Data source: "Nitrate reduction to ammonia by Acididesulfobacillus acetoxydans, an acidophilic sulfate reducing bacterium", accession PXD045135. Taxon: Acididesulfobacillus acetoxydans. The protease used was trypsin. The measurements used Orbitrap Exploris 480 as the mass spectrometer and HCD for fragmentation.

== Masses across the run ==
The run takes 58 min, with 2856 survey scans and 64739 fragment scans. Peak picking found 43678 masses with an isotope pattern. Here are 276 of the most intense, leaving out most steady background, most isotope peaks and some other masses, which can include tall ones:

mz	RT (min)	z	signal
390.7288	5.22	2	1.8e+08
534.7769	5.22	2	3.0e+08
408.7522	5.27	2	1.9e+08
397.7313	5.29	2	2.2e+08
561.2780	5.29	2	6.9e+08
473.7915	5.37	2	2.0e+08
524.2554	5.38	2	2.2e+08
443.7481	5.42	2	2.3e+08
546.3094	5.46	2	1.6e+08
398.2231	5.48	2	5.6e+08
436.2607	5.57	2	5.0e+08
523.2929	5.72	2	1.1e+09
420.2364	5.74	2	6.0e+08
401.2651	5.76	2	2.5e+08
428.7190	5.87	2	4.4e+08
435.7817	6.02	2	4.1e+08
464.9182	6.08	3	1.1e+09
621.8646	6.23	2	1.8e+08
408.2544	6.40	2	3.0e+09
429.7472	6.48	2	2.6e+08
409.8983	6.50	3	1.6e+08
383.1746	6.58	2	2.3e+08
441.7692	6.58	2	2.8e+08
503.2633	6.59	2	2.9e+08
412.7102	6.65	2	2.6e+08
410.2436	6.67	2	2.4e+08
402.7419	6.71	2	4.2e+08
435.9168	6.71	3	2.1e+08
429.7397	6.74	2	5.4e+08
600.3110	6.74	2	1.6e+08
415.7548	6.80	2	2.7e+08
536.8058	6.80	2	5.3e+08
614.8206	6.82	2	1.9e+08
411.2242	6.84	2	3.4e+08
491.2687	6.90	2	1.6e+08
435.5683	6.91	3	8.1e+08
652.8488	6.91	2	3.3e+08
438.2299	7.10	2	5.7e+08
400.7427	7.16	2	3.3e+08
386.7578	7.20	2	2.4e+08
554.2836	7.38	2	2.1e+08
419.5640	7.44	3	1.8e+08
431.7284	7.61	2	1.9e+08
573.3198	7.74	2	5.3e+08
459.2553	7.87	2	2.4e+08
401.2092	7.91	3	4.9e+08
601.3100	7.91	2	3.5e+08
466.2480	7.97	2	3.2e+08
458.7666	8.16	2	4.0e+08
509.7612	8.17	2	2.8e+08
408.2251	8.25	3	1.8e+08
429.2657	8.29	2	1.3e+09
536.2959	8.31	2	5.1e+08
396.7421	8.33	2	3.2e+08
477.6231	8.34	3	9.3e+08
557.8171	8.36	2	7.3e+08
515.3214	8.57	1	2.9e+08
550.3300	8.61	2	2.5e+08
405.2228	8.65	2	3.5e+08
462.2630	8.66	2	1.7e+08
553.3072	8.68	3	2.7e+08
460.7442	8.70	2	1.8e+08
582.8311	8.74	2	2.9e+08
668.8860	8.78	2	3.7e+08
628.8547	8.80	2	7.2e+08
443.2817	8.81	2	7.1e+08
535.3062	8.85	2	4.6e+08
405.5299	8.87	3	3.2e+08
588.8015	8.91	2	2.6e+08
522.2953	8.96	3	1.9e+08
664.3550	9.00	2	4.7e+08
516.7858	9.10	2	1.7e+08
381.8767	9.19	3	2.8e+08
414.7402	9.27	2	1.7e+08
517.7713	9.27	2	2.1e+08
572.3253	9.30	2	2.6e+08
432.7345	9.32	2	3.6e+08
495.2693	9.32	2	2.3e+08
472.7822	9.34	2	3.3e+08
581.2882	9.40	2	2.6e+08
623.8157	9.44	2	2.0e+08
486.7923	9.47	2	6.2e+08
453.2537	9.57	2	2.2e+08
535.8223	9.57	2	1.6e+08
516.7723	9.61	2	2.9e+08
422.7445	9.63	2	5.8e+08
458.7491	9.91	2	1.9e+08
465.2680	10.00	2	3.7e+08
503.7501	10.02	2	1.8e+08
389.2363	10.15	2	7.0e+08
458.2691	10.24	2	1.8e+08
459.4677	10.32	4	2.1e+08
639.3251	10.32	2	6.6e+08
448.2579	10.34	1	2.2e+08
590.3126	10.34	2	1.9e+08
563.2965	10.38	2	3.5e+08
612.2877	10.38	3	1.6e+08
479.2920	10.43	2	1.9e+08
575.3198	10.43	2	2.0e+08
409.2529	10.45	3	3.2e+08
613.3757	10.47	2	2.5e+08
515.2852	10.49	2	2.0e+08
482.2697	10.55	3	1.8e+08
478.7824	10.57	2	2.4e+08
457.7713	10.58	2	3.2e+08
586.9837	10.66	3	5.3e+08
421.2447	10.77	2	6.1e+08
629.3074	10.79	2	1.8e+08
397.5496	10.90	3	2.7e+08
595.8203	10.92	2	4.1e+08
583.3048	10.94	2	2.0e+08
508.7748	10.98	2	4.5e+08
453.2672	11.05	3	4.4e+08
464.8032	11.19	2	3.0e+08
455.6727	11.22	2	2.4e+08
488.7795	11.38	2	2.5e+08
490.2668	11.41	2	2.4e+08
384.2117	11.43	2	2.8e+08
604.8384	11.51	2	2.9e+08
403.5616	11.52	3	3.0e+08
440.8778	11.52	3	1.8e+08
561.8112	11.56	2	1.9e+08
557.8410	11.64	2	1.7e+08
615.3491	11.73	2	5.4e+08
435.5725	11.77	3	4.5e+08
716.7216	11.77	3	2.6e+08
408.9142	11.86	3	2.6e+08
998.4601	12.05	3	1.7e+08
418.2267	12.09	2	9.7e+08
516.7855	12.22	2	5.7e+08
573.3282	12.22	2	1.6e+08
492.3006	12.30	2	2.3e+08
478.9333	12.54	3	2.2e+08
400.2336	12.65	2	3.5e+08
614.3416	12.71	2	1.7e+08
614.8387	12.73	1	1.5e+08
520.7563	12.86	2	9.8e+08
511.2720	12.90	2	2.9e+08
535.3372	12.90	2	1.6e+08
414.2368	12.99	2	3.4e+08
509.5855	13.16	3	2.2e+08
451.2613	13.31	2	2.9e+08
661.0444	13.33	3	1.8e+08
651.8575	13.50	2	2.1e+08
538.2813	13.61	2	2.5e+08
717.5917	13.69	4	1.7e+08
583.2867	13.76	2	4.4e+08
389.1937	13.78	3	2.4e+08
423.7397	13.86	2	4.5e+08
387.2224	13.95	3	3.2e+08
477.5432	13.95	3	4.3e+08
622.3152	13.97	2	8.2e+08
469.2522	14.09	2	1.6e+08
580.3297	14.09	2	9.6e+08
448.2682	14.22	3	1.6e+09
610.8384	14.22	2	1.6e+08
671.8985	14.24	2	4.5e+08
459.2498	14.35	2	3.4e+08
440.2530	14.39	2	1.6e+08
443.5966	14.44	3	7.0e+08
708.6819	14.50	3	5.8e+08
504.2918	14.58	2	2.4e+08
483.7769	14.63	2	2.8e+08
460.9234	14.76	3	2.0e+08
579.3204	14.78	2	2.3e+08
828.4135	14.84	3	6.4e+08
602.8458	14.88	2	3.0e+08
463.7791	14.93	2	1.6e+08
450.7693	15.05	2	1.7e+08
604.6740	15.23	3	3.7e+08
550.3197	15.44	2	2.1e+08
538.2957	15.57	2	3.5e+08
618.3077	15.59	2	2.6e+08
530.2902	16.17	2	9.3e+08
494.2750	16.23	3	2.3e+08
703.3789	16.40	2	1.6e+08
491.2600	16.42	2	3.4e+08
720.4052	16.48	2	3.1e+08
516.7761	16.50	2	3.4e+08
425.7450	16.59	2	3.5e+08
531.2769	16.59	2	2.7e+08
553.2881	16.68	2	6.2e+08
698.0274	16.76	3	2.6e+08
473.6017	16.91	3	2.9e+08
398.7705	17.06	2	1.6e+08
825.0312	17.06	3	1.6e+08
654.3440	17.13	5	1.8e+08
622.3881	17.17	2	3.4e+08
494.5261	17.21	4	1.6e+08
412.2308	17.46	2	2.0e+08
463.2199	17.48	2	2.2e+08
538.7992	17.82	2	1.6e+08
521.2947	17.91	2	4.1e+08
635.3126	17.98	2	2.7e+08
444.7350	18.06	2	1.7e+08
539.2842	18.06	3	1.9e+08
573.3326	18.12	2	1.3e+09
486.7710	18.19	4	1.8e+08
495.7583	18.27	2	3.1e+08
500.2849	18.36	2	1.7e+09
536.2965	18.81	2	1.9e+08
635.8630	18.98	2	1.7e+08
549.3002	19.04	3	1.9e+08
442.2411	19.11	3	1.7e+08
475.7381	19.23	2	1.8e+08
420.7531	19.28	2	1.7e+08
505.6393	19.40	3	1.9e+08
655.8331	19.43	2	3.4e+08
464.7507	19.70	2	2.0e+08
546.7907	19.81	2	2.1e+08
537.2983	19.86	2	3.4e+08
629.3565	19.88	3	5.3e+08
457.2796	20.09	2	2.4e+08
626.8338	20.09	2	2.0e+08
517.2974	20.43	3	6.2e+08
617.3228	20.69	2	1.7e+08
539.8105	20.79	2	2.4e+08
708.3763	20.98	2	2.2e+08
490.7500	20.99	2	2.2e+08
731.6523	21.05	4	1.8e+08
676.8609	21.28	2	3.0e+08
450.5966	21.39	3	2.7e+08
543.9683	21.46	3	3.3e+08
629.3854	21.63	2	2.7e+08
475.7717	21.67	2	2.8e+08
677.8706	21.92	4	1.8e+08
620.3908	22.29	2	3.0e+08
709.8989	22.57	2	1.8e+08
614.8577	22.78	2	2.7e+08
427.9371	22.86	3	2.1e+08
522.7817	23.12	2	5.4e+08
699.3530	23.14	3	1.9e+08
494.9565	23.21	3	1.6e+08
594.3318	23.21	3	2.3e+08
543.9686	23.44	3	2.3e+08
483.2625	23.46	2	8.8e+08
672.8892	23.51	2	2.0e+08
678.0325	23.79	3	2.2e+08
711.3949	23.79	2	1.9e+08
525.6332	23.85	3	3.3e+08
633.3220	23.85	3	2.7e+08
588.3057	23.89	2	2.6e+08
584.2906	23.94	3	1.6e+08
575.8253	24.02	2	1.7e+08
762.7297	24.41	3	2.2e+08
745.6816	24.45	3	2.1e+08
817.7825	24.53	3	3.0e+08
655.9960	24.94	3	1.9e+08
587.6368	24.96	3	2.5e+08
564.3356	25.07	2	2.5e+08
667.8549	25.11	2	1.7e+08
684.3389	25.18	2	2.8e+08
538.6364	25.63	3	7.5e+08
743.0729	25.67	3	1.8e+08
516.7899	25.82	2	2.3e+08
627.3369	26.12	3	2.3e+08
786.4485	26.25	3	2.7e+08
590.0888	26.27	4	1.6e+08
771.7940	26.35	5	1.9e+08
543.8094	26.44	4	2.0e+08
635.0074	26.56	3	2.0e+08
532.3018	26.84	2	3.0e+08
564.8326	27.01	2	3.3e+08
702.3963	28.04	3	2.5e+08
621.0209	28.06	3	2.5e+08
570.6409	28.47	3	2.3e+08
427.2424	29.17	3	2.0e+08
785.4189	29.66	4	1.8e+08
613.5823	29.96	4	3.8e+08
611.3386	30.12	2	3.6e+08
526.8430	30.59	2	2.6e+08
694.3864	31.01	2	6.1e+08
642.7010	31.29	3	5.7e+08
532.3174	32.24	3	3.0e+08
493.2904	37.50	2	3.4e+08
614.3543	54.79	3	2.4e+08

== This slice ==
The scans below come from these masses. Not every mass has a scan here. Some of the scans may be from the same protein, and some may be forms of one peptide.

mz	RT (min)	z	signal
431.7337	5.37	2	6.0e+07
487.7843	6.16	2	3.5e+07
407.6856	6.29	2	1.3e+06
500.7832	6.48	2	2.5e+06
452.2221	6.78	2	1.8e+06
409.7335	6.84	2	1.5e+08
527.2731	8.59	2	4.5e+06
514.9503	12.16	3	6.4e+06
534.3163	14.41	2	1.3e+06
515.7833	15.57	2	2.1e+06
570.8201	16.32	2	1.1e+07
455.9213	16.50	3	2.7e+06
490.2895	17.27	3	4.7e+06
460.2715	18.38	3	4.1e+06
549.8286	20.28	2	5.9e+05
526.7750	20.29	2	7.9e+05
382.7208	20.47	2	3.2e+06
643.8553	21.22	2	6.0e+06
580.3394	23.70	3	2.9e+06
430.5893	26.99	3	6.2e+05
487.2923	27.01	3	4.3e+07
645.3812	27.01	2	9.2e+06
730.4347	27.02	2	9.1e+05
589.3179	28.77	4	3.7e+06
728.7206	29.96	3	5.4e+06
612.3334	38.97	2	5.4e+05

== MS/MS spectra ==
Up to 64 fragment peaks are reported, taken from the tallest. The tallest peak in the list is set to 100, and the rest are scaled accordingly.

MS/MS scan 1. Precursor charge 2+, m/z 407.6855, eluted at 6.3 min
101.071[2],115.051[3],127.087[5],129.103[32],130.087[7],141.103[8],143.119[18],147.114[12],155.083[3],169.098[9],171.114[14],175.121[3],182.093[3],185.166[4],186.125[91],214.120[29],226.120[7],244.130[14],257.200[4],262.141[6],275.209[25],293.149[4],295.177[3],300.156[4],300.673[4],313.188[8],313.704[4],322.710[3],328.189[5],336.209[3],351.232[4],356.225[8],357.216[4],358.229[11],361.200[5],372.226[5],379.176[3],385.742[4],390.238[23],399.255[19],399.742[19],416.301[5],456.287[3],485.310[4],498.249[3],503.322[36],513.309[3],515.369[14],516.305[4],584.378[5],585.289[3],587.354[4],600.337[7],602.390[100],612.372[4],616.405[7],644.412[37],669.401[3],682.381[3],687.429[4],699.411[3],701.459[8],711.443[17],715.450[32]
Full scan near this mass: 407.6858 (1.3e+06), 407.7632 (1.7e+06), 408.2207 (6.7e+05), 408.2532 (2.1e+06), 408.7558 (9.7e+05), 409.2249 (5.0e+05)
Fragment ions: {"175.121": "y1 +R", "361.200": "y2 +W", "498.249": "y3 +H", "585.289": "y4 +S", "293.149": "y4²⁺", "379.176": "y6²⁺ +GD", "115.051": "b2 +GG"}
Putative peptide: GGDSHWR
Conf.: probable
Source protein: ACT domain-containing protein (DEACI_0380, A0A8S0Y3W8)
Probably mixed in: NVVLDKK (2+, m/z 408.25): y1 147.114, b2 214.120, y2 275.209, b3 313.188, y3 390.238, y4 503.322, y5 602.390, y6 701.459

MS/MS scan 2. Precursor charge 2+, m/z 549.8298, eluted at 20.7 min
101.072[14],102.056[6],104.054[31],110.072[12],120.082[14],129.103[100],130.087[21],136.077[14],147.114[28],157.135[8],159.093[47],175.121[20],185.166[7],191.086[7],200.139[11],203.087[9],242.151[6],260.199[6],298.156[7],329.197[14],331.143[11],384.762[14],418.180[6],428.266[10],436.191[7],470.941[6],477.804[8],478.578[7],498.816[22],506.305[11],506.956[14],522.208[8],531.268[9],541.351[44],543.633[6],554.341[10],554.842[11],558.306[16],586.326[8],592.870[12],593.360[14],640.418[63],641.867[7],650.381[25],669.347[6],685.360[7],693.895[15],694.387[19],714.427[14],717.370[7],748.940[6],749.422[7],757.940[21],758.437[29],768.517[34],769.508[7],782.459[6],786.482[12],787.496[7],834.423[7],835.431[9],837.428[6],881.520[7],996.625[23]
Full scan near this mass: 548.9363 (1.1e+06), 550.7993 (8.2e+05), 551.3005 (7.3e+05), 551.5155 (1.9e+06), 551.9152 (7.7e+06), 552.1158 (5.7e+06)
Fragment ions: {"175.121": "y1 +R", "329.197": "y3 +GP", "428.266": "y4 +V", "541.351": "y5 +I", "640.418": "y6 +V", "768.517": "y7 +K", "384.762": "y7²⁺", "477.804": "y8²⁺ +W", "331.143": "b3 +SGW", "558.306": "b5 +KV", "159.093": "imm W"}
Putative peptide: SGWKVIVGPR
Conf.: secure
Source protein: CO dehydrogenase/acetyl-CoA synthase delta subunit, TIM barrel (DEACI_1303, A0A8S0VXF1)

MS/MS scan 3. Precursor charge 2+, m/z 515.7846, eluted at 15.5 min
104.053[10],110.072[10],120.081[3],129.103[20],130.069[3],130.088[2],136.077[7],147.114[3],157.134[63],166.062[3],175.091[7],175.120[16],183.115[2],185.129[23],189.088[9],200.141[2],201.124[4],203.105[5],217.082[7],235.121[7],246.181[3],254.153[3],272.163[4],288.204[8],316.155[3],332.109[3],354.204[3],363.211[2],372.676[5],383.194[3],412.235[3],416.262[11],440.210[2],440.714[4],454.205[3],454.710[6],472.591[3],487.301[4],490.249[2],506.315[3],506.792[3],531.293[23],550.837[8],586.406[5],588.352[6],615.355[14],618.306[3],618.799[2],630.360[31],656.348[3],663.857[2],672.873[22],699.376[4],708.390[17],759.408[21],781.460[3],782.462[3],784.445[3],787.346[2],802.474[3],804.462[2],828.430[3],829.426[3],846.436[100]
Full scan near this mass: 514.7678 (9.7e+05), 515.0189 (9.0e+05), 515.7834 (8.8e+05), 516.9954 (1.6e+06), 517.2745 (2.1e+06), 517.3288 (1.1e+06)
Fragment ions: {"175.120": "y1 +R", "288.204": "y2 +I", "416.262": "y3 +Q", "531.293": "y4 +D", "630.360": "y5 +V", "759.408": "y6 +E", "846.436": "y7 +S", "185.129": "b2 +AL", "272.163": "b3 +S", "828.430": "y7-H2O", "254.153": "b3-H2O", "383.194": "b4-H2O", "157.134": "a2", "183.115": "internal LS-H2O", "189.088": "internal SE-CO", "201.124": "internal LS", "217.082": "internal SE", "829.426": "y7-H2O+i"}
Putative peptide: ALSEVDQIR
Conf.: secure
Source protein: ACT domain-containing protein (DEACI_0380, A0A8S0Y3W8)

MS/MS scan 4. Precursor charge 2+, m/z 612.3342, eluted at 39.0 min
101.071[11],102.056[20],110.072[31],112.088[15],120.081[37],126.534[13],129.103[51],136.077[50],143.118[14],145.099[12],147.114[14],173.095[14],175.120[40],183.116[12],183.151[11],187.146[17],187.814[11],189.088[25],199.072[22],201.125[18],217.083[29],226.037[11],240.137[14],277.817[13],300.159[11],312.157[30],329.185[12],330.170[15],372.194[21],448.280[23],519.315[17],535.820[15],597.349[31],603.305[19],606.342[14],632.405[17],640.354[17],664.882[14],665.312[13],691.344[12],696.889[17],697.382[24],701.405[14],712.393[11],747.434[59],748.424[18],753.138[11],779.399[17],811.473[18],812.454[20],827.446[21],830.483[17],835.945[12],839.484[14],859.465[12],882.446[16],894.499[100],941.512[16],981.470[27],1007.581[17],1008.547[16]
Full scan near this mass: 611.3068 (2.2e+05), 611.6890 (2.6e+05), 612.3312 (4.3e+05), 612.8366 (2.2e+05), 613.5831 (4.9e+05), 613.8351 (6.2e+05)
Fragment ions: {"147.114": "y1 +K", "448.280": "y4 +SLT", "519.315": "y5 +A", "632.405": "y6 +L", "747.434": "y7 +D", "894.499": "y8 +F", "1007.581": "y9 +I", "217.083": "b2 +DT", "330.170": "b3 +I", "129.103": "y1-H2O", "199.072": "b2-H2O", "312.157": "b3-H2O", "189.088": "a2", "300.159": "internal DLA", "120.081": "imm F"}
Putative peptide: DTIFDLASLTK
Conf.: secure
Source protein: Beta-lactamase (DEACI_1985, A0A8S0VXT0)

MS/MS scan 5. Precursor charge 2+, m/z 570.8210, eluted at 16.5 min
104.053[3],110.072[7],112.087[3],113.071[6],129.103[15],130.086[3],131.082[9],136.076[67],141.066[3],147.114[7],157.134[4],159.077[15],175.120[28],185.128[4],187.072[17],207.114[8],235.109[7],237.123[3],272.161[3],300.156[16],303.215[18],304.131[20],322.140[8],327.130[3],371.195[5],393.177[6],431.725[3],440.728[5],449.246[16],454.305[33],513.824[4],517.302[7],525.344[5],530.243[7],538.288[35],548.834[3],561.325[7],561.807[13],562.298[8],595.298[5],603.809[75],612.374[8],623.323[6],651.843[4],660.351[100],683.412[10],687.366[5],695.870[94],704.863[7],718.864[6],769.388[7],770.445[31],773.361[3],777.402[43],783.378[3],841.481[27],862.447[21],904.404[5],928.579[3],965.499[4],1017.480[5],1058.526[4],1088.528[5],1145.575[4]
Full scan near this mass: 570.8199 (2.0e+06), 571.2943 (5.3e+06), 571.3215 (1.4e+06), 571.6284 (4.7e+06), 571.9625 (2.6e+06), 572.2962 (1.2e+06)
Fragment ions: {"147.114": "y1 +K", "454.305": "y4 +PPI", "525.344": "y5 +A", "612.374": "y6 +S", "683.412": "y7 +A", "770.445": "y8 +S", "841.481": "y9 +A", "187.072": "b2 +DA", "300.156": "b3 +L", "371.195": "b4 +A", "129.103": "y1-H2O", "130.086": "y1-NH3", "159.077": "a2", "272.161": "a3"}
Putative peptide: DALASASAPPIK
Conf.: secure
Source protein: CO dehydrogenase/acetyl-CoA synthase delta subunit, TIM barrel (DEACI_1303, A0A8S0VXF1)

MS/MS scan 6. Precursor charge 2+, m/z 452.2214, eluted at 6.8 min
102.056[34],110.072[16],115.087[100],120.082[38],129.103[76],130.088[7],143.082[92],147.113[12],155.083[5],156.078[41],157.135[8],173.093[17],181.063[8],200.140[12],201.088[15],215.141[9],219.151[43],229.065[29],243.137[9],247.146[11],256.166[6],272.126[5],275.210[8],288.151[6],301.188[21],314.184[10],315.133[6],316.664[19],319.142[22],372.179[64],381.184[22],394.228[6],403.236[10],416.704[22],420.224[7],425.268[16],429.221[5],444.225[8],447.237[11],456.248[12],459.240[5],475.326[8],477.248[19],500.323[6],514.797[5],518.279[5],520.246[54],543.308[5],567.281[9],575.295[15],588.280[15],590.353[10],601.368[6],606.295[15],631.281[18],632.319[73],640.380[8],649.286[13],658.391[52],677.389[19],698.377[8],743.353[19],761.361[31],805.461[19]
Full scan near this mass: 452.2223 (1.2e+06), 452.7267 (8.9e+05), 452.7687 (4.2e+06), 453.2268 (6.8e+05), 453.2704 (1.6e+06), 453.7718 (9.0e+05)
Fragment ions: {"156.078": "y1 +H", "319.142": "y2 +Y", "447.237": "y3 +K", "518.279": "y4 +A", "575.295": "y5 +G", "288.151": "y5²⁺", "632.319": "y6 +G", "316.664": "y6²⁺", "761.361": "y7 +E", "381.184": "y7²⁺", "416.704": "y8²⁺ +A", "143.082": "b2 +AA", "272.126": "b3 +E", "743.353": "y7-H2O", "372.179": "y7-H2O²⁺", "115.087": "a2", "173.093": "internal AE-CO", "200.140": "internal AK", "201.088": "internal AE", "314.184": "internal GGAK", "315.133": "internal AEGG", "420.224": "internal GAKY", "102.056": "imm E", "110.072": "imm H"}
Putative peptide: AAEGGAKYH
Conf.: secure
Source protein: ATP synthase epsilon chain (atpC, A0A8S0Y1N7)

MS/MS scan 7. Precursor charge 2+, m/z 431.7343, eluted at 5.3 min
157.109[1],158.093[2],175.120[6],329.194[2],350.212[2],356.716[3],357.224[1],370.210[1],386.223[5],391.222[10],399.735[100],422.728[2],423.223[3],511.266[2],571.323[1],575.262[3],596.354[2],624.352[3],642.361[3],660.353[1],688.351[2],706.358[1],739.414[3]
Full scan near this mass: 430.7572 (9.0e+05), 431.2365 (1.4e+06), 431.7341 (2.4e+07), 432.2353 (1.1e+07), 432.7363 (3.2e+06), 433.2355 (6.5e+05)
Fragment ions: {"175.120": "y1 +R", "706.358": "y6", "575.262": "b5", "688.351": "b6 +L", "157.109": "y1-H2O", "158.093": "y1-NH3", "571.323": "y5-CH4SO", "642.361": "y6-CH4SO", "511.266": "b5-CH4SO", "329.194": "a3", "660.353": "a6", "399.735": "prec-CH4SO²⁺", "422.728": "prec-H2O²⁺", "423.223": "prec-NH3²⁺"}
Putative peptide: RAEM(+15.99)ALR
Conf.: probable
Source protein: ATP synthase epsilon chain (atpC, A0A8S0Y1N7)

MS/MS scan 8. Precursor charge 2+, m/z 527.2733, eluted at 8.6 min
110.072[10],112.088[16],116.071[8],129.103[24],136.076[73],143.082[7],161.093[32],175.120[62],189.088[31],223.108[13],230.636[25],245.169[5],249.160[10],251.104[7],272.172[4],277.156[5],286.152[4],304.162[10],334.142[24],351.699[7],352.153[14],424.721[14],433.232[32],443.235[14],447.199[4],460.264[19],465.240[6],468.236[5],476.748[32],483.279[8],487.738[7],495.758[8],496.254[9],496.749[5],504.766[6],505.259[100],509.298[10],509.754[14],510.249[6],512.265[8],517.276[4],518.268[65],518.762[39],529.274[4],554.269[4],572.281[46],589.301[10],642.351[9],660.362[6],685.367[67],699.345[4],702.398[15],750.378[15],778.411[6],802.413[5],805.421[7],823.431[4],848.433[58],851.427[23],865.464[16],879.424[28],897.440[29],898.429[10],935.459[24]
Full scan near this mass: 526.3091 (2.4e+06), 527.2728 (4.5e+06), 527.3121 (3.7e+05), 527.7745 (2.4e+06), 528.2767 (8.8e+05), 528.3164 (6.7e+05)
Fragment ions: {"175.120": "y1 +R", "304.162": "y2 +E", "460.264": "y3 +R", "589.301": "y4 +E", "702.398": "y5 +L", "351.699": "y5²⁺", "865.464": "y6 +Y", "433.232": "y6²⁺", "476.748": "y7²⁺ +S", "189.088": "b2 +TS", "352.153": "b3 +Y", "465.240": "b4 +L", "750.378": "b6 +ER", "879.424": "b7 +E", "286.152": "y2-H2O", "443.235": "y3-NH3", "572.281": "y4-NH3", "685.367": "y5-NH3", "848.433": "y6-NH3", "424.721": "y6-NH3²⁺", "935.459": "y7-NH3", "468.236": "y7-NH3²⁺", "334.142": "b3-H2O", "161.093": "a2", "851.427": "a7", "518.268": "prec-H2O²⁺", "518.762": "prec-NH3²⁺", "223.108": "internal SY-CO", "249.160": "internal YL-CO", "251.104": "internal SY", "277.156": "internal YL", "112.088": "imm R-NH3", "136.076": "imm Y"}
Putative peptide: TSYLERER
Conf.: secure
Source protein: DsrC-like domain protein (DEACI_4129, A0A8S0XDA4)

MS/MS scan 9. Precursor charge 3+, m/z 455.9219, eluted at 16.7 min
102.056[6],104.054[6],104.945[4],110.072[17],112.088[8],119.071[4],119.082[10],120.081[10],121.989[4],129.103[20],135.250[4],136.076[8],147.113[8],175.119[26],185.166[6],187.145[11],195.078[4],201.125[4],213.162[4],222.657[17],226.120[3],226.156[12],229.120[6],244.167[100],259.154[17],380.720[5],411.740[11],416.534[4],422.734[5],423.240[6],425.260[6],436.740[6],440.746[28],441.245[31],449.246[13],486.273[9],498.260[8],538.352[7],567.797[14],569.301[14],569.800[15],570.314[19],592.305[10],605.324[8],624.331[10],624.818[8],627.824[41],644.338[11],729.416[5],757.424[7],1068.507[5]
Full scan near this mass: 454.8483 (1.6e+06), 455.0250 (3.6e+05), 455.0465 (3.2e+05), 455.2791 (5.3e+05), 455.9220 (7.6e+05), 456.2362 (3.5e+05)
Fragment ions: {"175.119": "y1 +R", "440.746": "y7²⁺", "498.260": "y8²⁺ +D", "486.273": "b4", "644.338": "b6 +TG", "757.424": "b7 +L", "592.305": "y4-NH3", "567.797": "y9-NH3²⁺", "569.301": "b5-H2O", "187.145": "a2", "104.054": "imm M", "112.088": "imm R-NH3", "120.081": "imm F", "441.245": "y7²⁺+i"}
Putative peptide: TLRDTGLMFRR
Conf.: secure
Source protein: Transport permease protein (DEACI_1022, A0A8S0W748)

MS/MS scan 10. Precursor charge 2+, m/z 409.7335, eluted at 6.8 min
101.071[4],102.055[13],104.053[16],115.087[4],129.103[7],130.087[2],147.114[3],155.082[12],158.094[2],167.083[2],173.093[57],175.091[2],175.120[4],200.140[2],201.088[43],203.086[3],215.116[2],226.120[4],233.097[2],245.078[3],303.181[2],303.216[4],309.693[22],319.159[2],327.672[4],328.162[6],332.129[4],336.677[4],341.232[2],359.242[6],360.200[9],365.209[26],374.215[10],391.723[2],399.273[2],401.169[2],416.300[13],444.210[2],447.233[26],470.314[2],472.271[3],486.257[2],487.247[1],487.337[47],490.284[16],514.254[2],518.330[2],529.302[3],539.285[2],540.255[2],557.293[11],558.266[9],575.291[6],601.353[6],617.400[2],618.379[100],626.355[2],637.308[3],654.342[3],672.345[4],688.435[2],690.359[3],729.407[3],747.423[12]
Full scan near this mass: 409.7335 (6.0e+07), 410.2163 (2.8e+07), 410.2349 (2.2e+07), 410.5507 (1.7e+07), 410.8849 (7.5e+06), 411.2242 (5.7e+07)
Fragment ions: {"147.114": "y1 +K", "303.216": "y2 +R", "416.300": "y3 +L", "487.337": "y4 +A", "618.379": "y5 +M", "309.693": "y5²⁺", "747.423": "y6 +E", "374.215": "y6²⁺", "201.088": "b2 +AE", "332.129": "b3 +M", "336.677": "b6²⁺ +ALR", "129.103": "y1-H2O", "130.087": "y1-NH3", "399.273": "y3-NH3", "470.314": "y4-NH3", "601.353": "y5-NH3", "729.407": "y6-H2O", "365.209": "y6-H2O²⁺", "654.342": "b6-H2O", "327.672": "b6-H2O²⁺", "173.093": "a2", "175.091": "internal MA-CO", "203.086": "internal MA", "341.232": "internal ALR", "472.271": "internal MALR", "102.055": "imm E", "104.053": "imm M"}
Putative peptide: AEMALRK
Conf.: secure
Source protein: ATP synthase epsilon chain (atpC, A0A8S0Y1N7)
Probably mixed in: AKDELPQSGAGR (3+, m/z 410.22): y1 175.120, b2 200.140, y3 303.181, y4 360.200, b4 444.210, y5 447.233, b5 557.293, y6 575.291, y7 672.345

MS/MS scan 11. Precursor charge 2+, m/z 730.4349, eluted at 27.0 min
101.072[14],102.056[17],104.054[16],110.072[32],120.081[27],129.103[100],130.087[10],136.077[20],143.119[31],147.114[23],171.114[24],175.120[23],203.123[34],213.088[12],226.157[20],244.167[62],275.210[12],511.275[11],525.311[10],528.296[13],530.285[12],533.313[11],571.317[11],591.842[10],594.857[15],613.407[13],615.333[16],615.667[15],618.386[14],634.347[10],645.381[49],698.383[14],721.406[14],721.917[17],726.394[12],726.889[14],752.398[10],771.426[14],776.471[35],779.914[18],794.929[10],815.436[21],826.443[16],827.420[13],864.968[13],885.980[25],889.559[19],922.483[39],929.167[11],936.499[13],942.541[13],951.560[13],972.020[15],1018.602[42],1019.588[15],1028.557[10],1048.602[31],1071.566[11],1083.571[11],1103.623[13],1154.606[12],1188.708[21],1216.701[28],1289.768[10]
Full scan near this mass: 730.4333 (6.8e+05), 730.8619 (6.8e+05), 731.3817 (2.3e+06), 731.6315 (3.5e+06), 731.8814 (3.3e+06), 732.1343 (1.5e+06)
Fragment ions: {"147.114": "y1 +K", "244.167": "y2 +P", "613.407": "y5 +KQL", "776.471": "y6 +Y", "889.559": "y7 +I", "1018.602": "y8 +E", "1188.708": "y10 +GL", "594.857": "y10²⁺", "645.381": "y11²⁺ +T", "171.114": "b2 +GL", "571.317": "b6", "1103.623": "b10", "1216.701": "b11 +L", "129.103": "y1-H2O", "130.087": "y1-NH3", "226.157": "y2-H2O", "143.119": "a2", "721.917": "prec-NH3²⁺", "533.313": "internal IYKQ", "101.072": "imm Q", "102.056": "imm E", "136.077": "imm Y"}
Putative peptide: GLTGLEIYKQLPK
Conf.: secure
Source protein: CO dehydrogenase/acetyl-CoA synthase delta subunit, TIM barrel (DEACI_1303, A0A8S0VXF1)

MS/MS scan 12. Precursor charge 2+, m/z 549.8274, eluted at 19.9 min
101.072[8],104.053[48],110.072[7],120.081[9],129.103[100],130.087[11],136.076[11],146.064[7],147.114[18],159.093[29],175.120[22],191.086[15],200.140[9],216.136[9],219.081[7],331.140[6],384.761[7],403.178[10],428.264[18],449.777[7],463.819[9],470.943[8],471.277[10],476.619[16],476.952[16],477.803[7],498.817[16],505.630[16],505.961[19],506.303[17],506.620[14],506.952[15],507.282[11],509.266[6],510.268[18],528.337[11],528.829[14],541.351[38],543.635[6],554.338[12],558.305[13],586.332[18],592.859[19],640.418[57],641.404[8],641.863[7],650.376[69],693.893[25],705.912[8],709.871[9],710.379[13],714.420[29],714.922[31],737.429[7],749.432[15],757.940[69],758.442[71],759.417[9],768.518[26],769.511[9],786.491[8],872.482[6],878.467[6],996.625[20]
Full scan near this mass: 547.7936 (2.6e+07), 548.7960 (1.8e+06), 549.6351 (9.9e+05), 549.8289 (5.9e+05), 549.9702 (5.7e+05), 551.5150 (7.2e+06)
Same precursor as scan 2. The peaks in common include that scan's b5, y1, y4, y5, y6, y7, y7²⁺ and y8²⁺.
Fragment ions: {"175.120": "y1 +R", "428.264": "y4 +VGP", "541.351": "y5 +I", "640.418": "y6 +V", "768.518": "y7 +K", "384.761": "y7²⁺", "477.803": "y8²⁺ +W", "506.303": "y9²⁺ +G", "331.140": "b3 +SGW", "558.305": "b5 +KV", "471.277": "internal GWKV", "159.093": "imm W"}
Putative peptide: SGWKVIVGPR
Conf.: secure
Source protein: CO dehydrogenase/acetyl-CoA synthase delta subunit, TIM barrel (DEACI_1303, A0A8S0VXF1)

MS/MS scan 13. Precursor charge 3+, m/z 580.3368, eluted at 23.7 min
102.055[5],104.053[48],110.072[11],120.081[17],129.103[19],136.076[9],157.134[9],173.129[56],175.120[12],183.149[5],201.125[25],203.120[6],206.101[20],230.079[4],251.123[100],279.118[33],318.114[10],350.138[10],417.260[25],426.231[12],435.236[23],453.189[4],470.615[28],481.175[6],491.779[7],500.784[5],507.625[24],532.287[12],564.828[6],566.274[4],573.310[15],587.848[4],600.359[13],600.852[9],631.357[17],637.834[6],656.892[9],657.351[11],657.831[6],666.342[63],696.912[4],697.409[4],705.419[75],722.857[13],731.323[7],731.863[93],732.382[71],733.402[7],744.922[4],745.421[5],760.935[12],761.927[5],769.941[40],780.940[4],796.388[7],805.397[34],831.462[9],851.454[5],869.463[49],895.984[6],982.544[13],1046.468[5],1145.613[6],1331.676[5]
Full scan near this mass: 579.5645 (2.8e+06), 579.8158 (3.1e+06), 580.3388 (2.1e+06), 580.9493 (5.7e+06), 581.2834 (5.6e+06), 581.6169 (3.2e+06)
Fragment ions: {"175.120": "y1 +R", "500.784": "y8²⁺", "564.828": "y9²⁺ +K", "656.892": "y11²⁺ +LA", "705.419": "y12²⁺ +P", "470.615": "y12³⁺", "769.941": "y13²⁺ +E", "201.125": "b2 +SI", "982.544": "y8-H2O", "491.779": "y8-H2O²⁺", "696.912": "y12-NH3²⁺", "760.935": "y13-H2O²⁺", "173.129": "a2", "102.055": "imm E", "697.409": "y12-NH3²⁺+i"}
Putative peptide: SIEPLAKAEQEIVRR
Conf.: probable
Source protein: Undecaprenyldiphospho-muramoylpentapeptide beta-N-acetylglucosaminyltransferase (DEACI_0885, A0A8S0VVY9)
Probably mixed in: MFMGEYLHTVDGKGR (3+, m/z 580.95): b2 279.118, y4 417.260, y5 532.287, y6 631.357, y8 869.463, y10 1145.613, y12 1331.676

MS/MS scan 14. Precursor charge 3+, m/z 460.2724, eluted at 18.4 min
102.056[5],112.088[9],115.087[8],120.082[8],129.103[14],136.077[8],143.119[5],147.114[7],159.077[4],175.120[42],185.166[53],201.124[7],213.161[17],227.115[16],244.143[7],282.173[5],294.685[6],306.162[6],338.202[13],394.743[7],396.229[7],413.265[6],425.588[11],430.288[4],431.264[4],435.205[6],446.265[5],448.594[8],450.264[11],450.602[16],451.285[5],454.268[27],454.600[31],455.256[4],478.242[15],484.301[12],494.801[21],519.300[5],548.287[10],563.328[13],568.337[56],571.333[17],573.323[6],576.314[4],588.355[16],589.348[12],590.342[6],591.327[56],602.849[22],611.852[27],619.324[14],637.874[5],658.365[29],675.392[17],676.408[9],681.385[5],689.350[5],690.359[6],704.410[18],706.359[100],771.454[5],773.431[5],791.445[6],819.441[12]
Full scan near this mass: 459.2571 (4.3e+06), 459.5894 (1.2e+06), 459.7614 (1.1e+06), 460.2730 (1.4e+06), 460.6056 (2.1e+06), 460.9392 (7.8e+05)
Fragment ions: {"175.120": "y1 +R", "430.288": "y3 +VR", "588.355": "y5 +SA", "294.685": "y5²⁺", "675.392": "y6 +S", "338.202": "y6²⁺", "394.743": "y7²⁺ +L", "451.285": "y8²⁺ +I", "494.801": "y9²⁺ +S", "568.337": "y10²⁺ +F", "244.143": "b2 +SR", "478.242": "b4 +FS", "591.327": "b5 +I", "704.410": "b6 +L", "791.445": "b7 +S", "396.229": "b7²⁺", "602.849": "b11²⁺", "413.265": "y3-NH3", "484.301": "y4-NH3", "571.333": "y5-NH3", "658.365": "y6-NH3", "771.454": "y7-NH3", "637.874": "y11-NH3²⁺", "227.115": "b2-NH3", "573.323": "b5-H2O", "773.431": "b7-H2O", "563.328": "a5", "454.268": "prec-H2O³⁺", "454.600": "prec-NH3³⁺", "159.077": "internal SA", "201.124": "internal SI", "112.088": "imm R-NH3", "120.082": "imm F"}
Putative peptide: SRFSILSSAVRR
Conf.: secure
Source protein: DsrC-like domain protein (DEACI_4129, A0A8S0XDA4)

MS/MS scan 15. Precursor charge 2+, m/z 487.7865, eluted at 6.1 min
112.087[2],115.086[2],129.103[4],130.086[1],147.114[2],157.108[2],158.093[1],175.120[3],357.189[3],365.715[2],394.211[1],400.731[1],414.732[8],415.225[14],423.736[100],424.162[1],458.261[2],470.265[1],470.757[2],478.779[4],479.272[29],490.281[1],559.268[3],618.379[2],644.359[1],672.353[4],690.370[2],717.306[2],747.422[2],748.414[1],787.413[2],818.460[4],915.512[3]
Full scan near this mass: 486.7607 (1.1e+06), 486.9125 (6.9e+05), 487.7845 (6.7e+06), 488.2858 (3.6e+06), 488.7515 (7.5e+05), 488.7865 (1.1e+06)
Relative to scan 10, the neutral mass is about 156.11 Da heavier. The peaks in common include that scan's y1, y5 and y6. Shifted by that mass, divided by the ion's charge: that scan's b2 to 357.189 (b3 here), b6²⁺ to 414.732 (b7²⁺ here).
Fragment ions: {"147.114": "y1 +K", "618.379": "y5", "747.422": "y6 +E", "818.460": "y7 +A", "357.189": "b3 +RAE", "559.268": "b5 +MA", "672.353": "b6 +L", "414.732": "b7²⁺ +R", "129.103": "y1-H2O", "130.086": "y1-NH3", "400.731": "y7-H2O²⁺", "644.359": "a6", "478.779": "prec-H2O²⁺", "479.272": "prec-NH3²⁺", "112.087": "imm R-NH3"}
Putative peptide: RAEMALRK
Conf.: secure
Source protein: ATP synthase epsilon chain (atpC, A0A8S0Y1N7)

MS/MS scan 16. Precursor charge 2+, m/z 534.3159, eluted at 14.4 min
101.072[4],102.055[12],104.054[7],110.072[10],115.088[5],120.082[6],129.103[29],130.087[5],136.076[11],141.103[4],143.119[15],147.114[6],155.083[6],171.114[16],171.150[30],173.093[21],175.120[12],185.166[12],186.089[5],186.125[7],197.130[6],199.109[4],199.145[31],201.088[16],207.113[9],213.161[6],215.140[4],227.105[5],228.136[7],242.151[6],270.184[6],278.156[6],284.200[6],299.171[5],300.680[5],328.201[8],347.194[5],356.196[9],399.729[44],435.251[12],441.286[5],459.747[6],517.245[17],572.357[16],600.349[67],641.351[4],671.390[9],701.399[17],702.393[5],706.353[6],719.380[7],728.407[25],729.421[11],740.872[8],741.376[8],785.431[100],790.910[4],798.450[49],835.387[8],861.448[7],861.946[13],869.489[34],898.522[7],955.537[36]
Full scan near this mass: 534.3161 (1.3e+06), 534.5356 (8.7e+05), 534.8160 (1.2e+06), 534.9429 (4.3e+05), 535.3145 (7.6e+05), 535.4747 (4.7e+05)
Fragment ions: {"175.120": "y1 +R", "572.357": "y5", "701.399": "y6 +E", "798.450": "y7 +P", "399.729": "y7²⁺", "869.489": "y8 +A", "435.251": "y8²⁺", "199.145": "b2 +VV", "270.184": "b3 +A", "171.150": "a2", "101.072": "imm Q", "102.055": "imm E"}
Putative peptide: VVAPEGQVLR
Conf.: secure
Source protein: ATP synthase epsilon chain (atpC, A0A8S0Y1N7)

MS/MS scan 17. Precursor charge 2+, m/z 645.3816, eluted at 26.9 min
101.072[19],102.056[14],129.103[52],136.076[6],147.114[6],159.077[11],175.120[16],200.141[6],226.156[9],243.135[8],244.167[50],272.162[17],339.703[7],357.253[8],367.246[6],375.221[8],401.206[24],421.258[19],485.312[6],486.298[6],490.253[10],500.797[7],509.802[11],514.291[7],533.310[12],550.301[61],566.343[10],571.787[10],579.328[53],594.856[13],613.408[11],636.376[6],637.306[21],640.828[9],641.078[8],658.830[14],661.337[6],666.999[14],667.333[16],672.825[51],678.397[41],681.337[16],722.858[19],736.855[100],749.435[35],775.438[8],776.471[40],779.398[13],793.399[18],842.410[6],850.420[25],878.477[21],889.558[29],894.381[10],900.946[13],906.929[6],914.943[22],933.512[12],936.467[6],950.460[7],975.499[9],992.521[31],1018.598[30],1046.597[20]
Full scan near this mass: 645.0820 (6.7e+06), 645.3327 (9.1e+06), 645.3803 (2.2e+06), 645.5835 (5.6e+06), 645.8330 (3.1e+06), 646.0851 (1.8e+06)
Against scan 11, this peptide measures about 170.11 Da lighter. The two peak together, so the shorter may have broken off the longer in the ion source. Recurring here: scan 11's y1, y2, y5, y6, y7, y8 and y10²⁺. Moved by the same mass: scan 11's b6 to 401.206 (b4 here), b10 to 933.512 (b8 here), b11 to 1046.597 (b9 here).
Fragment ions: {"147.114": "y1 +K", "244.167": "y2 +P", "357.253": "y3 +L", "485.312": "y4 +Q", "613.408": "y5 +K", "776.471": "y6 +Y", "889.558": "y7 +I", "1018.598": "y8 +E", "509.802": "y8²⁺", "566.343": "y9²⁺ +L", "594.856": "y10²⁺ +G", "159.077": "b2 +TG", "272.162": "b3 +L", "401.206": "b4 +E", "514.291": "b5 +I", "933.512": "b8 +YKQ", "1046.597": "b9 +L", "129.103": "y1-H2O", "226.156": "y2-H2O", "500.797": "y8-H2O²⁺", "486.298": "a5", "636.376": "prec-H2O²⁺", "533.310": "internal IYKQ", "101.072": "imm Q", "102.056": "imm E", "136.076": "imm Y"}
Putative peptide: TGLEIYKQLPK
Conf.: secure
Source protein: CO dehydrogenase/acetyl-CoA synthase delta subunit, TIM barrel (DEACI_1303, A0A8S0VXF1)

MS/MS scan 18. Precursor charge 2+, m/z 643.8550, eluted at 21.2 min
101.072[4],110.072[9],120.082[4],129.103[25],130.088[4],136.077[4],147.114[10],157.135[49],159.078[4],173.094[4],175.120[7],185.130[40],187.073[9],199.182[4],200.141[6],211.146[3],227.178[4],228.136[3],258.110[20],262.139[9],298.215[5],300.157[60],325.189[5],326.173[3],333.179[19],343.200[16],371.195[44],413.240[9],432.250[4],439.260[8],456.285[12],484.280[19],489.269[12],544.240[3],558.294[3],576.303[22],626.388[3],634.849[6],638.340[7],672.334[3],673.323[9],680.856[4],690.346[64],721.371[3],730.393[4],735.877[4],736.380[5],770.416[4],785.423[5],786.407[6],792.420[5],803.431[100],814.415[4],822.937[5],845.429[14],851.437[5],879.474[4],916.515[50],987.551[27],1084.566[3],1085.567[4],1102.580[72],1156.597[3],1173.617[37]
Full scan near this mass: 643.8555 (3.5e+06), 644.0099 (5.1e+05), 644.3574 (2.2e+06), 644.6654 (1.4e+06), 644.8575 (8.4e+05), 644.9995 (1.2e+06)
Fragment ions: {"147.114": "y1 +K", "262.139": "y2 +D", "333.179": "y3 +A", "432.250": "y4 +V", "489.269": "y5 +G", "576.303": "y6 +S", "690.346": "y7 +N", "803.431": "y8 +L", "916.515": "y9 +L", "987.551": "y10 +A", "1102.580": "y11 +D", "1173.617": "y12 +A", "185.130": "b2 +IA", "300.157": "b3 +D", "371.195": "b4 +A", "484.280": "b5 +L", "129.103": "y1-H2O", "130.088": "y1-NH3", "558.294": "y6-H2O", "672.334": "y7-H2O", "673.323": "y7-NH3", "785.423": "y8-H2O", "786.407": "y8-NH3", "1084.566": "y11-H2O", "1156.597": "y12-NH3", "157.135": "a2", "343.200": "a4", "456.285": "a5", "634.849": "prec-H2O²⁺", "159.078": "internal AD-CO", "187.073": "internal AD", "199.182": "internal LL-CO", "200.141": "internal LN-CO", "227.178": "internal LL", "228.136": "internal LN", "258.110": "internal ADA", "298.215": "internal ALL", "413.240": "internal DALL", "1085.567": "y11-H2O+i"}
Putative peptide: IADALLNSGVADK
Conf.: secure
Source protein: CO dehydrogenase/acetyl-CoA synthase delta subunit, TIM barrel (DEACI_1303, A0A8S0VXF1)

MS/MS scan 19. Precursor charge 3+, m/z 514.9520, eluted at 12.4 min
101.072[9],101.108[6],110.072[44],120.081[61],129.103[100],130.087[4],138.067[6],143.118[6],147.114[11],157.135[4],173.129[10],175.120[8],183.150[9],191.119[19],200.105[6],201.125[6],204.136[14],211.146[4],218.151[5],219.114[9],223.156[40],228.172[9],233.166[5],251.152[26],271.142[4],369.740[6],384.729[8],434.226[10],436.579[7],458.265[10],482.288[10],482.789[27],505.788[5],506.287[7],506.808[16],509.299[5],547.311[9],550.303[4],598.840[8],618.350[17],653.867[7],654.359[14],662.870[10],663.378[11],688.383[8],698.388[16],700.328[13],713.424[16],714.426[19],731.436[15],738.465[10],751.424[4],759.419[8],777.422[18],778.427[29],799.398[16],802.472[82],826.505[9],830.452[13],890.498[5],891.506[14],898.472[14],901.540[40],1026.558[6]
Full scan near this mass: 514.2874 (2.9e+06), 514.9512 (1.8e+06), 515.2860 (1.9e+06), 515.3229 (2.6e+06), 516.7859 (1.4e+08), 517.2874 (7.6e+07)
Fragment ions: {"147.114": "y1 +K", "700.328": "y6", "799.398": "y7 +V", "898.472": "y8 +V", "1026.558": "y9 +K", "598.840": "y11²⁺ +AV", "662.870": "y12²⁺ +Q", "698.388": "y13²⁺ +A", "219.114": "b2 +FA", "129.103": "y1-H2O", "130.087": "y1-NH3", "653.867": "y12-H2O²⁺", "654.359": "y12-NH3²⁺", "506.287": "b10-H2O²⁺", "191.119": "a2", "271.142": "internal AQA", "101.072": "imm Q", "101.108": "imm K", "110.072": "imm H", "120.081": "imm F", "663.378": "y12²⁺+i"}
Putative peptide: FAQAVKVVADHTEK
Conf.: secure
Source protein: CO dehydrogenase/acetyl-CoA synthase delta subunit, TIM barrel (DEACI_1303, A0A8S0VXF1)
Probably mixed in: KVALALTEGK (2+, m/z 515.32): y2 204.136, b2 228.172, y4 434.226, y5 547.311, y6 618.350, y7 731.436, y8 802.472, b8 826.505, y9 901.540

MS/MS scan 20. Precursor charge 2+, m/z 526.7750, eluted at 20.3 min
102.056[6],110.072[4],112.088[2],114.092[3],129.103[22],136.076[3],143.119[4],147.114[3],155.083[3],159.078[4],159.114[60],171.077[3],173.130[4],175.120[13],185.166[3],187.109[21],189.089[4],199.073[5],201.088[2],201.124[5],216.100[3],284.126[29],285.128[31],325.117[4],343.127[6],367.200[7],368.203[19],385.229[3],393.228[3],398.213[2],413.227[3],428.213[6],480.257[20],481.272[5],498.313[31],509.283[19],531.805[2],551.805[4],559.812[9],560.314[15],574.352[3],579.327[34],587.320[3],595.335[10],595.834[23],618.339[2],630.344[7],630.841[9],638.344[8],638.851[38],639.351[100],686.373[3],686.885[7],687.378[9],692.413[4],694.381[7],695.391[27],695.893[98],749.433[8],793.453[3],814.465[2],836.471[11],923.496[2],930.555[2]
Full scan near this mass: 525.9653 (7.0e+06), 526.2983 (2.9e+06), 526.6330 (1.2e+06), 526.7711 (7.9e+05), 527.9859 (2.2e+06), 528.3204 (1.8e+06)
Fragment ions: {"175.120": "y1 +R", "393.228": "y3 +FA", "480.257": "y4 +S", "579.327": "y5 +V", "692.413": "y6 +I", "749.433": "y7 +G", "836.471": "y8 +S", "923.496": "y9 +S", "199.073": "b2-H2O", "343.127": "b4-H2O", "102.056": "a1", "189.089": "a2", "112.088": "imm R-NH3"}
Putative peptide: ESSGIVSFAR
Conf.: probable
Source protein: CO dehydrogenase/acetyl-CoA synthase delta subunit, TIM barrel (DEACI_1303, A0A8S0VXF1)

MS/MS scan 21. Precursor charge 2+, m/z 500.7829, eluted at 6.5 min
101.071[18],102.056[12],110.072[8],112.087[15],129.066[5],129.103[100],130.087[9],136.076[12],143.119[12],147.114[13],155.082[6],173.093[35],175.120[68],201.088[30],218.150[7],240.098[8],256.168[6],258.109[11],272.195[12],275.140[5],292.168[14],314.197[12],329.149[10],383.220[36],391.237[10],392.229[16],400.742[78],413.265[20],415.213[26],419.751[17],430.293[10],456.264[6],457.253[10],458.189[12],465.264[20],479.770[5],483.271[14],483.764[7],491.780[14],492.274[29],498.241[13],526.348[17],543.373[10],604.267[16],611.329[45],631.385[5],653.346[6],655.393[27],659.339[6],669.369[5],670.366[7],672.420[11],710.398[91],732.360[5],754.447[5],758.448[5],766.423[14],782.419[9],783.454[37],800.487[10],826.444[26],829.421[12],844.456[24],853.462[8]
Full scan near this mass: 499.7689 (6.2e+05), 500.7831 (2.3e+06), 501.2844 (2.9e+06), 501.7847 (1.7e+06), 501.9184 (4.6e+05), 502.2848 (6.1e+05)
Fragment ions: {"175.120": "y1 +R", "430.293": "y3 +VR", "543.373": "y4 +I", "272.195": "y4²⁺", "672.420": "y5 +E", "800.487": "y6 +Q", "400.742": "y6²⁺", "465.264": "y7²⁺ +E", "201.088": "b2 +AE", "329.149": "b3 +Q", "458.189": "b4 +E", "826.444": "b7 +IVR", "314.197": "y2-NH3", "413.265": "y3-NH3", "526.348": "y4-NH3", "655.393": "y5-NH3", "783.454": "y6-NH3", "392.229": "y6-NH3²⁺", "456.264": "y7-H2O²⁺", "173.093": "a2", "491.780": "prec-H2O²⁺", "492.274": "prec-NH3²⁺", "240.098": "internal EQ-H2O", "258.109": "internal EQ", "101.071": "imm Q", "102.056": "imm E", "112.087": "imm R-NH3"}
Putative peptide: AEQEIVRR
Conf.: secure
Source protein: Undecaprenyldiphospho-muramoylpentapeptide beta-N-acetylglucosaminyltransferase (DEACI_0885, A0A8S0VVY9)

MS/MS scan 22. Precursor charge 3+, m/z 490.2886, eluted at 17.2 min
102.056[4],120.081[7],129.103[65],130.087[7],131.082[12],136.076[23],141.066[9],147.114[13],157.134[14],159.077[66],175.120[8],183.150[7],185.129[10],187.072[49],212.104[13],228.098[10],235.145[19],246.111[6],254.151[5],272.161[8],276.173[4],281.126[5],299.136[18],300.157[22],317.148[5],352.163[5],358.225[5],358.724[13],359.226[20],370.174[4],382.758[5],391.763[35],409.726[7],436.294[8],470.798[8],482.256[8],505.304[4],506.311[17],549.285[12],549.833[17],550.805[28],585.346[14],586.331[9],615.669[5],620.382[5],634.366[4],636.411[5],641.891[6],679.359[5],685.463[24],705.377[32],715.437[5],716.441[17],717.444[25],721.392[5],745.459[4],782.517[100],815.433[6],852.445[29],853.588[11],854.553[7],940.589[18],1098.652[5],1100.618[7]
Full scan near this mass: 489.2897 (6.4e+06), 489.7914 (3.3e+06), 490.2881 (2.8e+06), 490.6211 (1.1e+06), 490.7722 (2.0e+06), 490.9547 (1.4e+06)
Relative to scan 5, the neutral mass is about 328.22 Da heavier. Shared peaks include that scan's b2, b3 and y1. Shifted by that mass: that scan's y4 to 782.517 (y7 here), y6 to 940.589 (y9 here), y8 to 1098.652 (y11 here).
Fragment ions: {"147.114": "y1 +K", "685.463": "y6", "782.517": "y7 +P", "391.763": "y7²⁺", "940.589": "y9 +SA", "470.798": "y9²⁺", "506.311": "y10²⁺ +A", "1098.652": "y11 +S", "549.833": "y11²⁺", "585.346": "y12²⁺ +A", "641.891": "y13²⁺ +L", "187.072": "b2 +DA", "300.157": "b3 +L", "129.103": "y1-H2O", "130.087": "y1-NH3", "382.758": "y7-H2O²⁺", "159.077": "a2", "272.161": "a3", "157.134": "internal AL-CO", "185.129": "internal AL", "228.098": "internal SAS-H2O", "246.111": "internal SAS", "317.148": "internal ASAS", "436.294": "internal PPIK", "636.411": "internal PPIKSI"}
Putative peptide: DALASASAPPIKSIK
Conf.: secure
Source protein: CO dehydrogenase/acetyl-CoA synthase delta subunit, TIM barrel (DEACI_1303, A0A8S0VXF1)

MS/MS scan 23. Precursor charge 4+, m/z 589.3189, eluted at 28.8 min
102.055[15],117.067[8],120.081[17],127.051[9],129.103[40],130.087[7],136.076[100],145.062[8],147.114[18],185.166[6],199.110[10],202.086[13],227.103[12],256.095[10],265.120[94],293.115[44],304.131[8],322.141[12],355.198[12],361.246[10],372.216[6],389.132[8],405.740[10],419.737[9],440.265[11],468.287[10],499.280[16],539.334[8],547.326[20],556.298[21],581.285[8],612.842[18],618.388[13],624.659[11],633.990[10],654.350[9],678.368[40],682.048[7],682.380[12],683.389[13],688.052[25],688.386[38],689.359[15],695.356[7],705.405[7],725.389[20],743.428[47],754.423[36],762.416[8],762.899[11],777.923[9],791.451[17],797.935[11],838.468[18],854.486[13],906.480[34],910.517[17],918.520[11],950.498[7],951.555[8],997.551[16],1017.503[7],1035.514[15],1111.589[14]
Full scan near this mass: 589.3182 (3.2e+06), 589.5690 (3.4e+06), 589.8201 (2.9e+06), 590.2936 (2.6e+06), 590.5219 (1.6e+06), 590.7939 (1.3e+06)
Fragment ions: {"147.114": "y1 +K", "440.265": "y4 +VGH", "683.389": "y6 +DK", "754.423": "y7 +A", "910.517": "y9 +GV", "997.551": "y10 +S", "499.280": "y10²⁺", "1111.589": "y11 +N", "556.298": "y11²⁺", "612.842": "y12²⁺ +L", "762.416": "y15²⁺ +DAL", "797.935": "y16²⁺ +A", "854.486": "y17²⁺ +I", "918.520": "y18²⁺ +K", "688.052": "y20³⁺ +PE", "293.115": "b2 +YE", "1017.503": "b9", "129.103": "y1-H2O", "130.087": "y1-NH3", "265.120": "a2", "117.067": "internal SG-CO", "127.051": "internal SG-H2O", "145.062": "internal SG", "199.110": "internal EP-CO", "227.103": "internal EP", "355.198": "internal PEK", "468.287": "internal PEKI", "654.350": "internal PEKIAD", "102.055": "imm E", "136.076": "imm Y", "688.386": "y20³⁺+i"}
Putative peptide: YEPEKIADALLNSGVADKVGHK
Conf.: secure
Source protein: CO dehydrogenase/acetyl-CoA synthase delta subunit, TIM barrel (DEACI_1303, A0A8S0VXF1)

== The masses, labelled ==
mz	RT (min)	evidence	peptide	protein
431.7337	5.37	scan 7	RAEM(+15.99)ALR	atpC
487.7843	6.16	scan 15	RAEMALRK	atpC
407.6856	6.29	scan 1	GGDSHWR	ACT domain-containing protein (A0A8S0Y3W8)
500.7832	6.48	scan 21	AEQEIVRR	Undecaprenyldiphospho-muramoylpentapeptide beta-N-acetylglucosaminyltransferase (A0A8S0VVY9)
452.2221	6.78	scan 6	AAEGGAKYH	atpC
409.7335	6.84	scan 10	AEMALRK	atpC
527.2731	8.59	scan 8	TSYLERER	DsrC-like domain protein (A0A8S0XDA4)
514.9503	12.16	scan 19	FAQAVKVVADHTEK	CO dehydrogenase/acetyl-CoA synthase delta subunit, TIM barrel (A0A8S0VXF1)
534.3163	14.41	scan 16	VVAPEGQVLR	atpC
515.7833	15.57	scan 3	ALSEVDQIR	ACT domain-containing protein (A0A8S0Y3W8)
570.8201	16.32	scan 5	DALASASAPPIK	CO dehydrogenase/acetyl-CoA synthase delta subunit, TIM barrel (A0A8S0VXF1)
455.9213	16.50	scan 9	TLRDTGLMFRR	Transport permease protein (A0A8S0W748)
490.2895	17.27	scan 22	DALASASAPPIKSIK	CO dehydrogenase/acetyl-CoA synthase delta subunit, TIM barrel (A0A8S0VXF1)
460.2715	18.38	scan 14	SRFSILSSAVRR	DsrC-like domain protein (A0A8S0XDA4)
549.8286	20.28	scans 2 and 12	SGWKVIVGPR	CO dehydrogenase/acetyl-CoA synthase delta subunit, TIM barrel (A0A8S0VXF1)
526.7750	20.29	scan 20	ESSGIVSFAR	CO dehydrogenase/acetyl-CoA synthase delta subunit, TIM barrel (A0A8S0VXF1)
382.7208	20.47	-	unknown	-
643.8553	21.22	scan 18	IADALLNSGVADK	CO dehydrogenase/acetyl-CoA synthase delta subunit, TIM barrel (A0A8S0VXF1)
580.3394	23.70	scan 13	SIEPLAKAEQEIVRR	Undecaprenyldiphospho-muramoylpentapeptide beta-N-acetylglucosaminyltransferase (A0A8S0VVY9)
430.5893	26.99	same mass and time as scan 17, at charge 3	TGLEIYKQLPK	CO dehydrogenase/acetyl-CoA synthase delta subunit, TIM barrel (A0A8S0VXF1)
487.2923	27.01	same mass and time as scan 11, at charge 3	GLTGLEIYKQLPK	CO dehydrogenase/acetyl-CoA synthase delta subunit, TIM barrel (A0A8S0VXF1)
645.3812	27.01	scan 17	TGLEIYKQLPK	CO dehydrogenase/acetyl-CoA synthase delta subunit, TIM barrel (A0A8S0VXF1)
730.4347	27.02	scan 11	GLTGLEIYKQLPK	CO dehydrogenase/acetyl-CoA synthase delta subunit, TIM barrel (A0A8S0VXF1)
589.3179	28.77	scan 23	YEPEKIADALLNSGVADKVGHK	CO dehydrogenase/acetyl-CoA synthase delta subunit, TIM barrel (A0A8S0VXF1)
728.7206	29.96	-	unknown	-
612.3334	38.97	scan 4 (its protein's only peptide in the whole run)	DTIFDLASLTK	Beta-lactamase (A0A8S0VXT0) (rests on one peptide)

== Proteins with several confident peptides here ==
- Scans 1 and 3: 2 peptides of ACT domain-containing protein (DEACI_0380, A0A8S0Y3W8). These scans cover residues 68-76 and 194-200 of its 259 residues.
- Scans 2, 5, 11, 12, 17, 18, 19, 20, 22 and 23: 9 peptides of CO dehydrogenase/acetyl-CoA synthase delta subunit, TIM barrel (DEACI_1303, A0A8S0VXF1). These scans cover residues 2-14, 51-65, 140-153, 379-400 and 419-438 of its 443 residues.
- Scans 6, 7, 10, 15 and 16: 5 peptides of ATP synthase epsilon chain (atpC, A0A8S0Y1N7). These scans cover residues 9-18, 116-123 and 130-138 of its 138 residues.
- Scans 8 and 14: 2 peptides of DsrC-like domain protein (DEACI_4129, A0A8S0XDA4). These scans cover residues 2-13 and 58-65 of its 115 residues.
- Scans 13 and 21: 2 peptides of Undecaprenyldiphospho-muramoylpentapeptide beta-N-acetylglucosaminyltransferase (DEACI_0885, A0A8S0VVY9). These scans cover residues 86-100 of its 396 residues.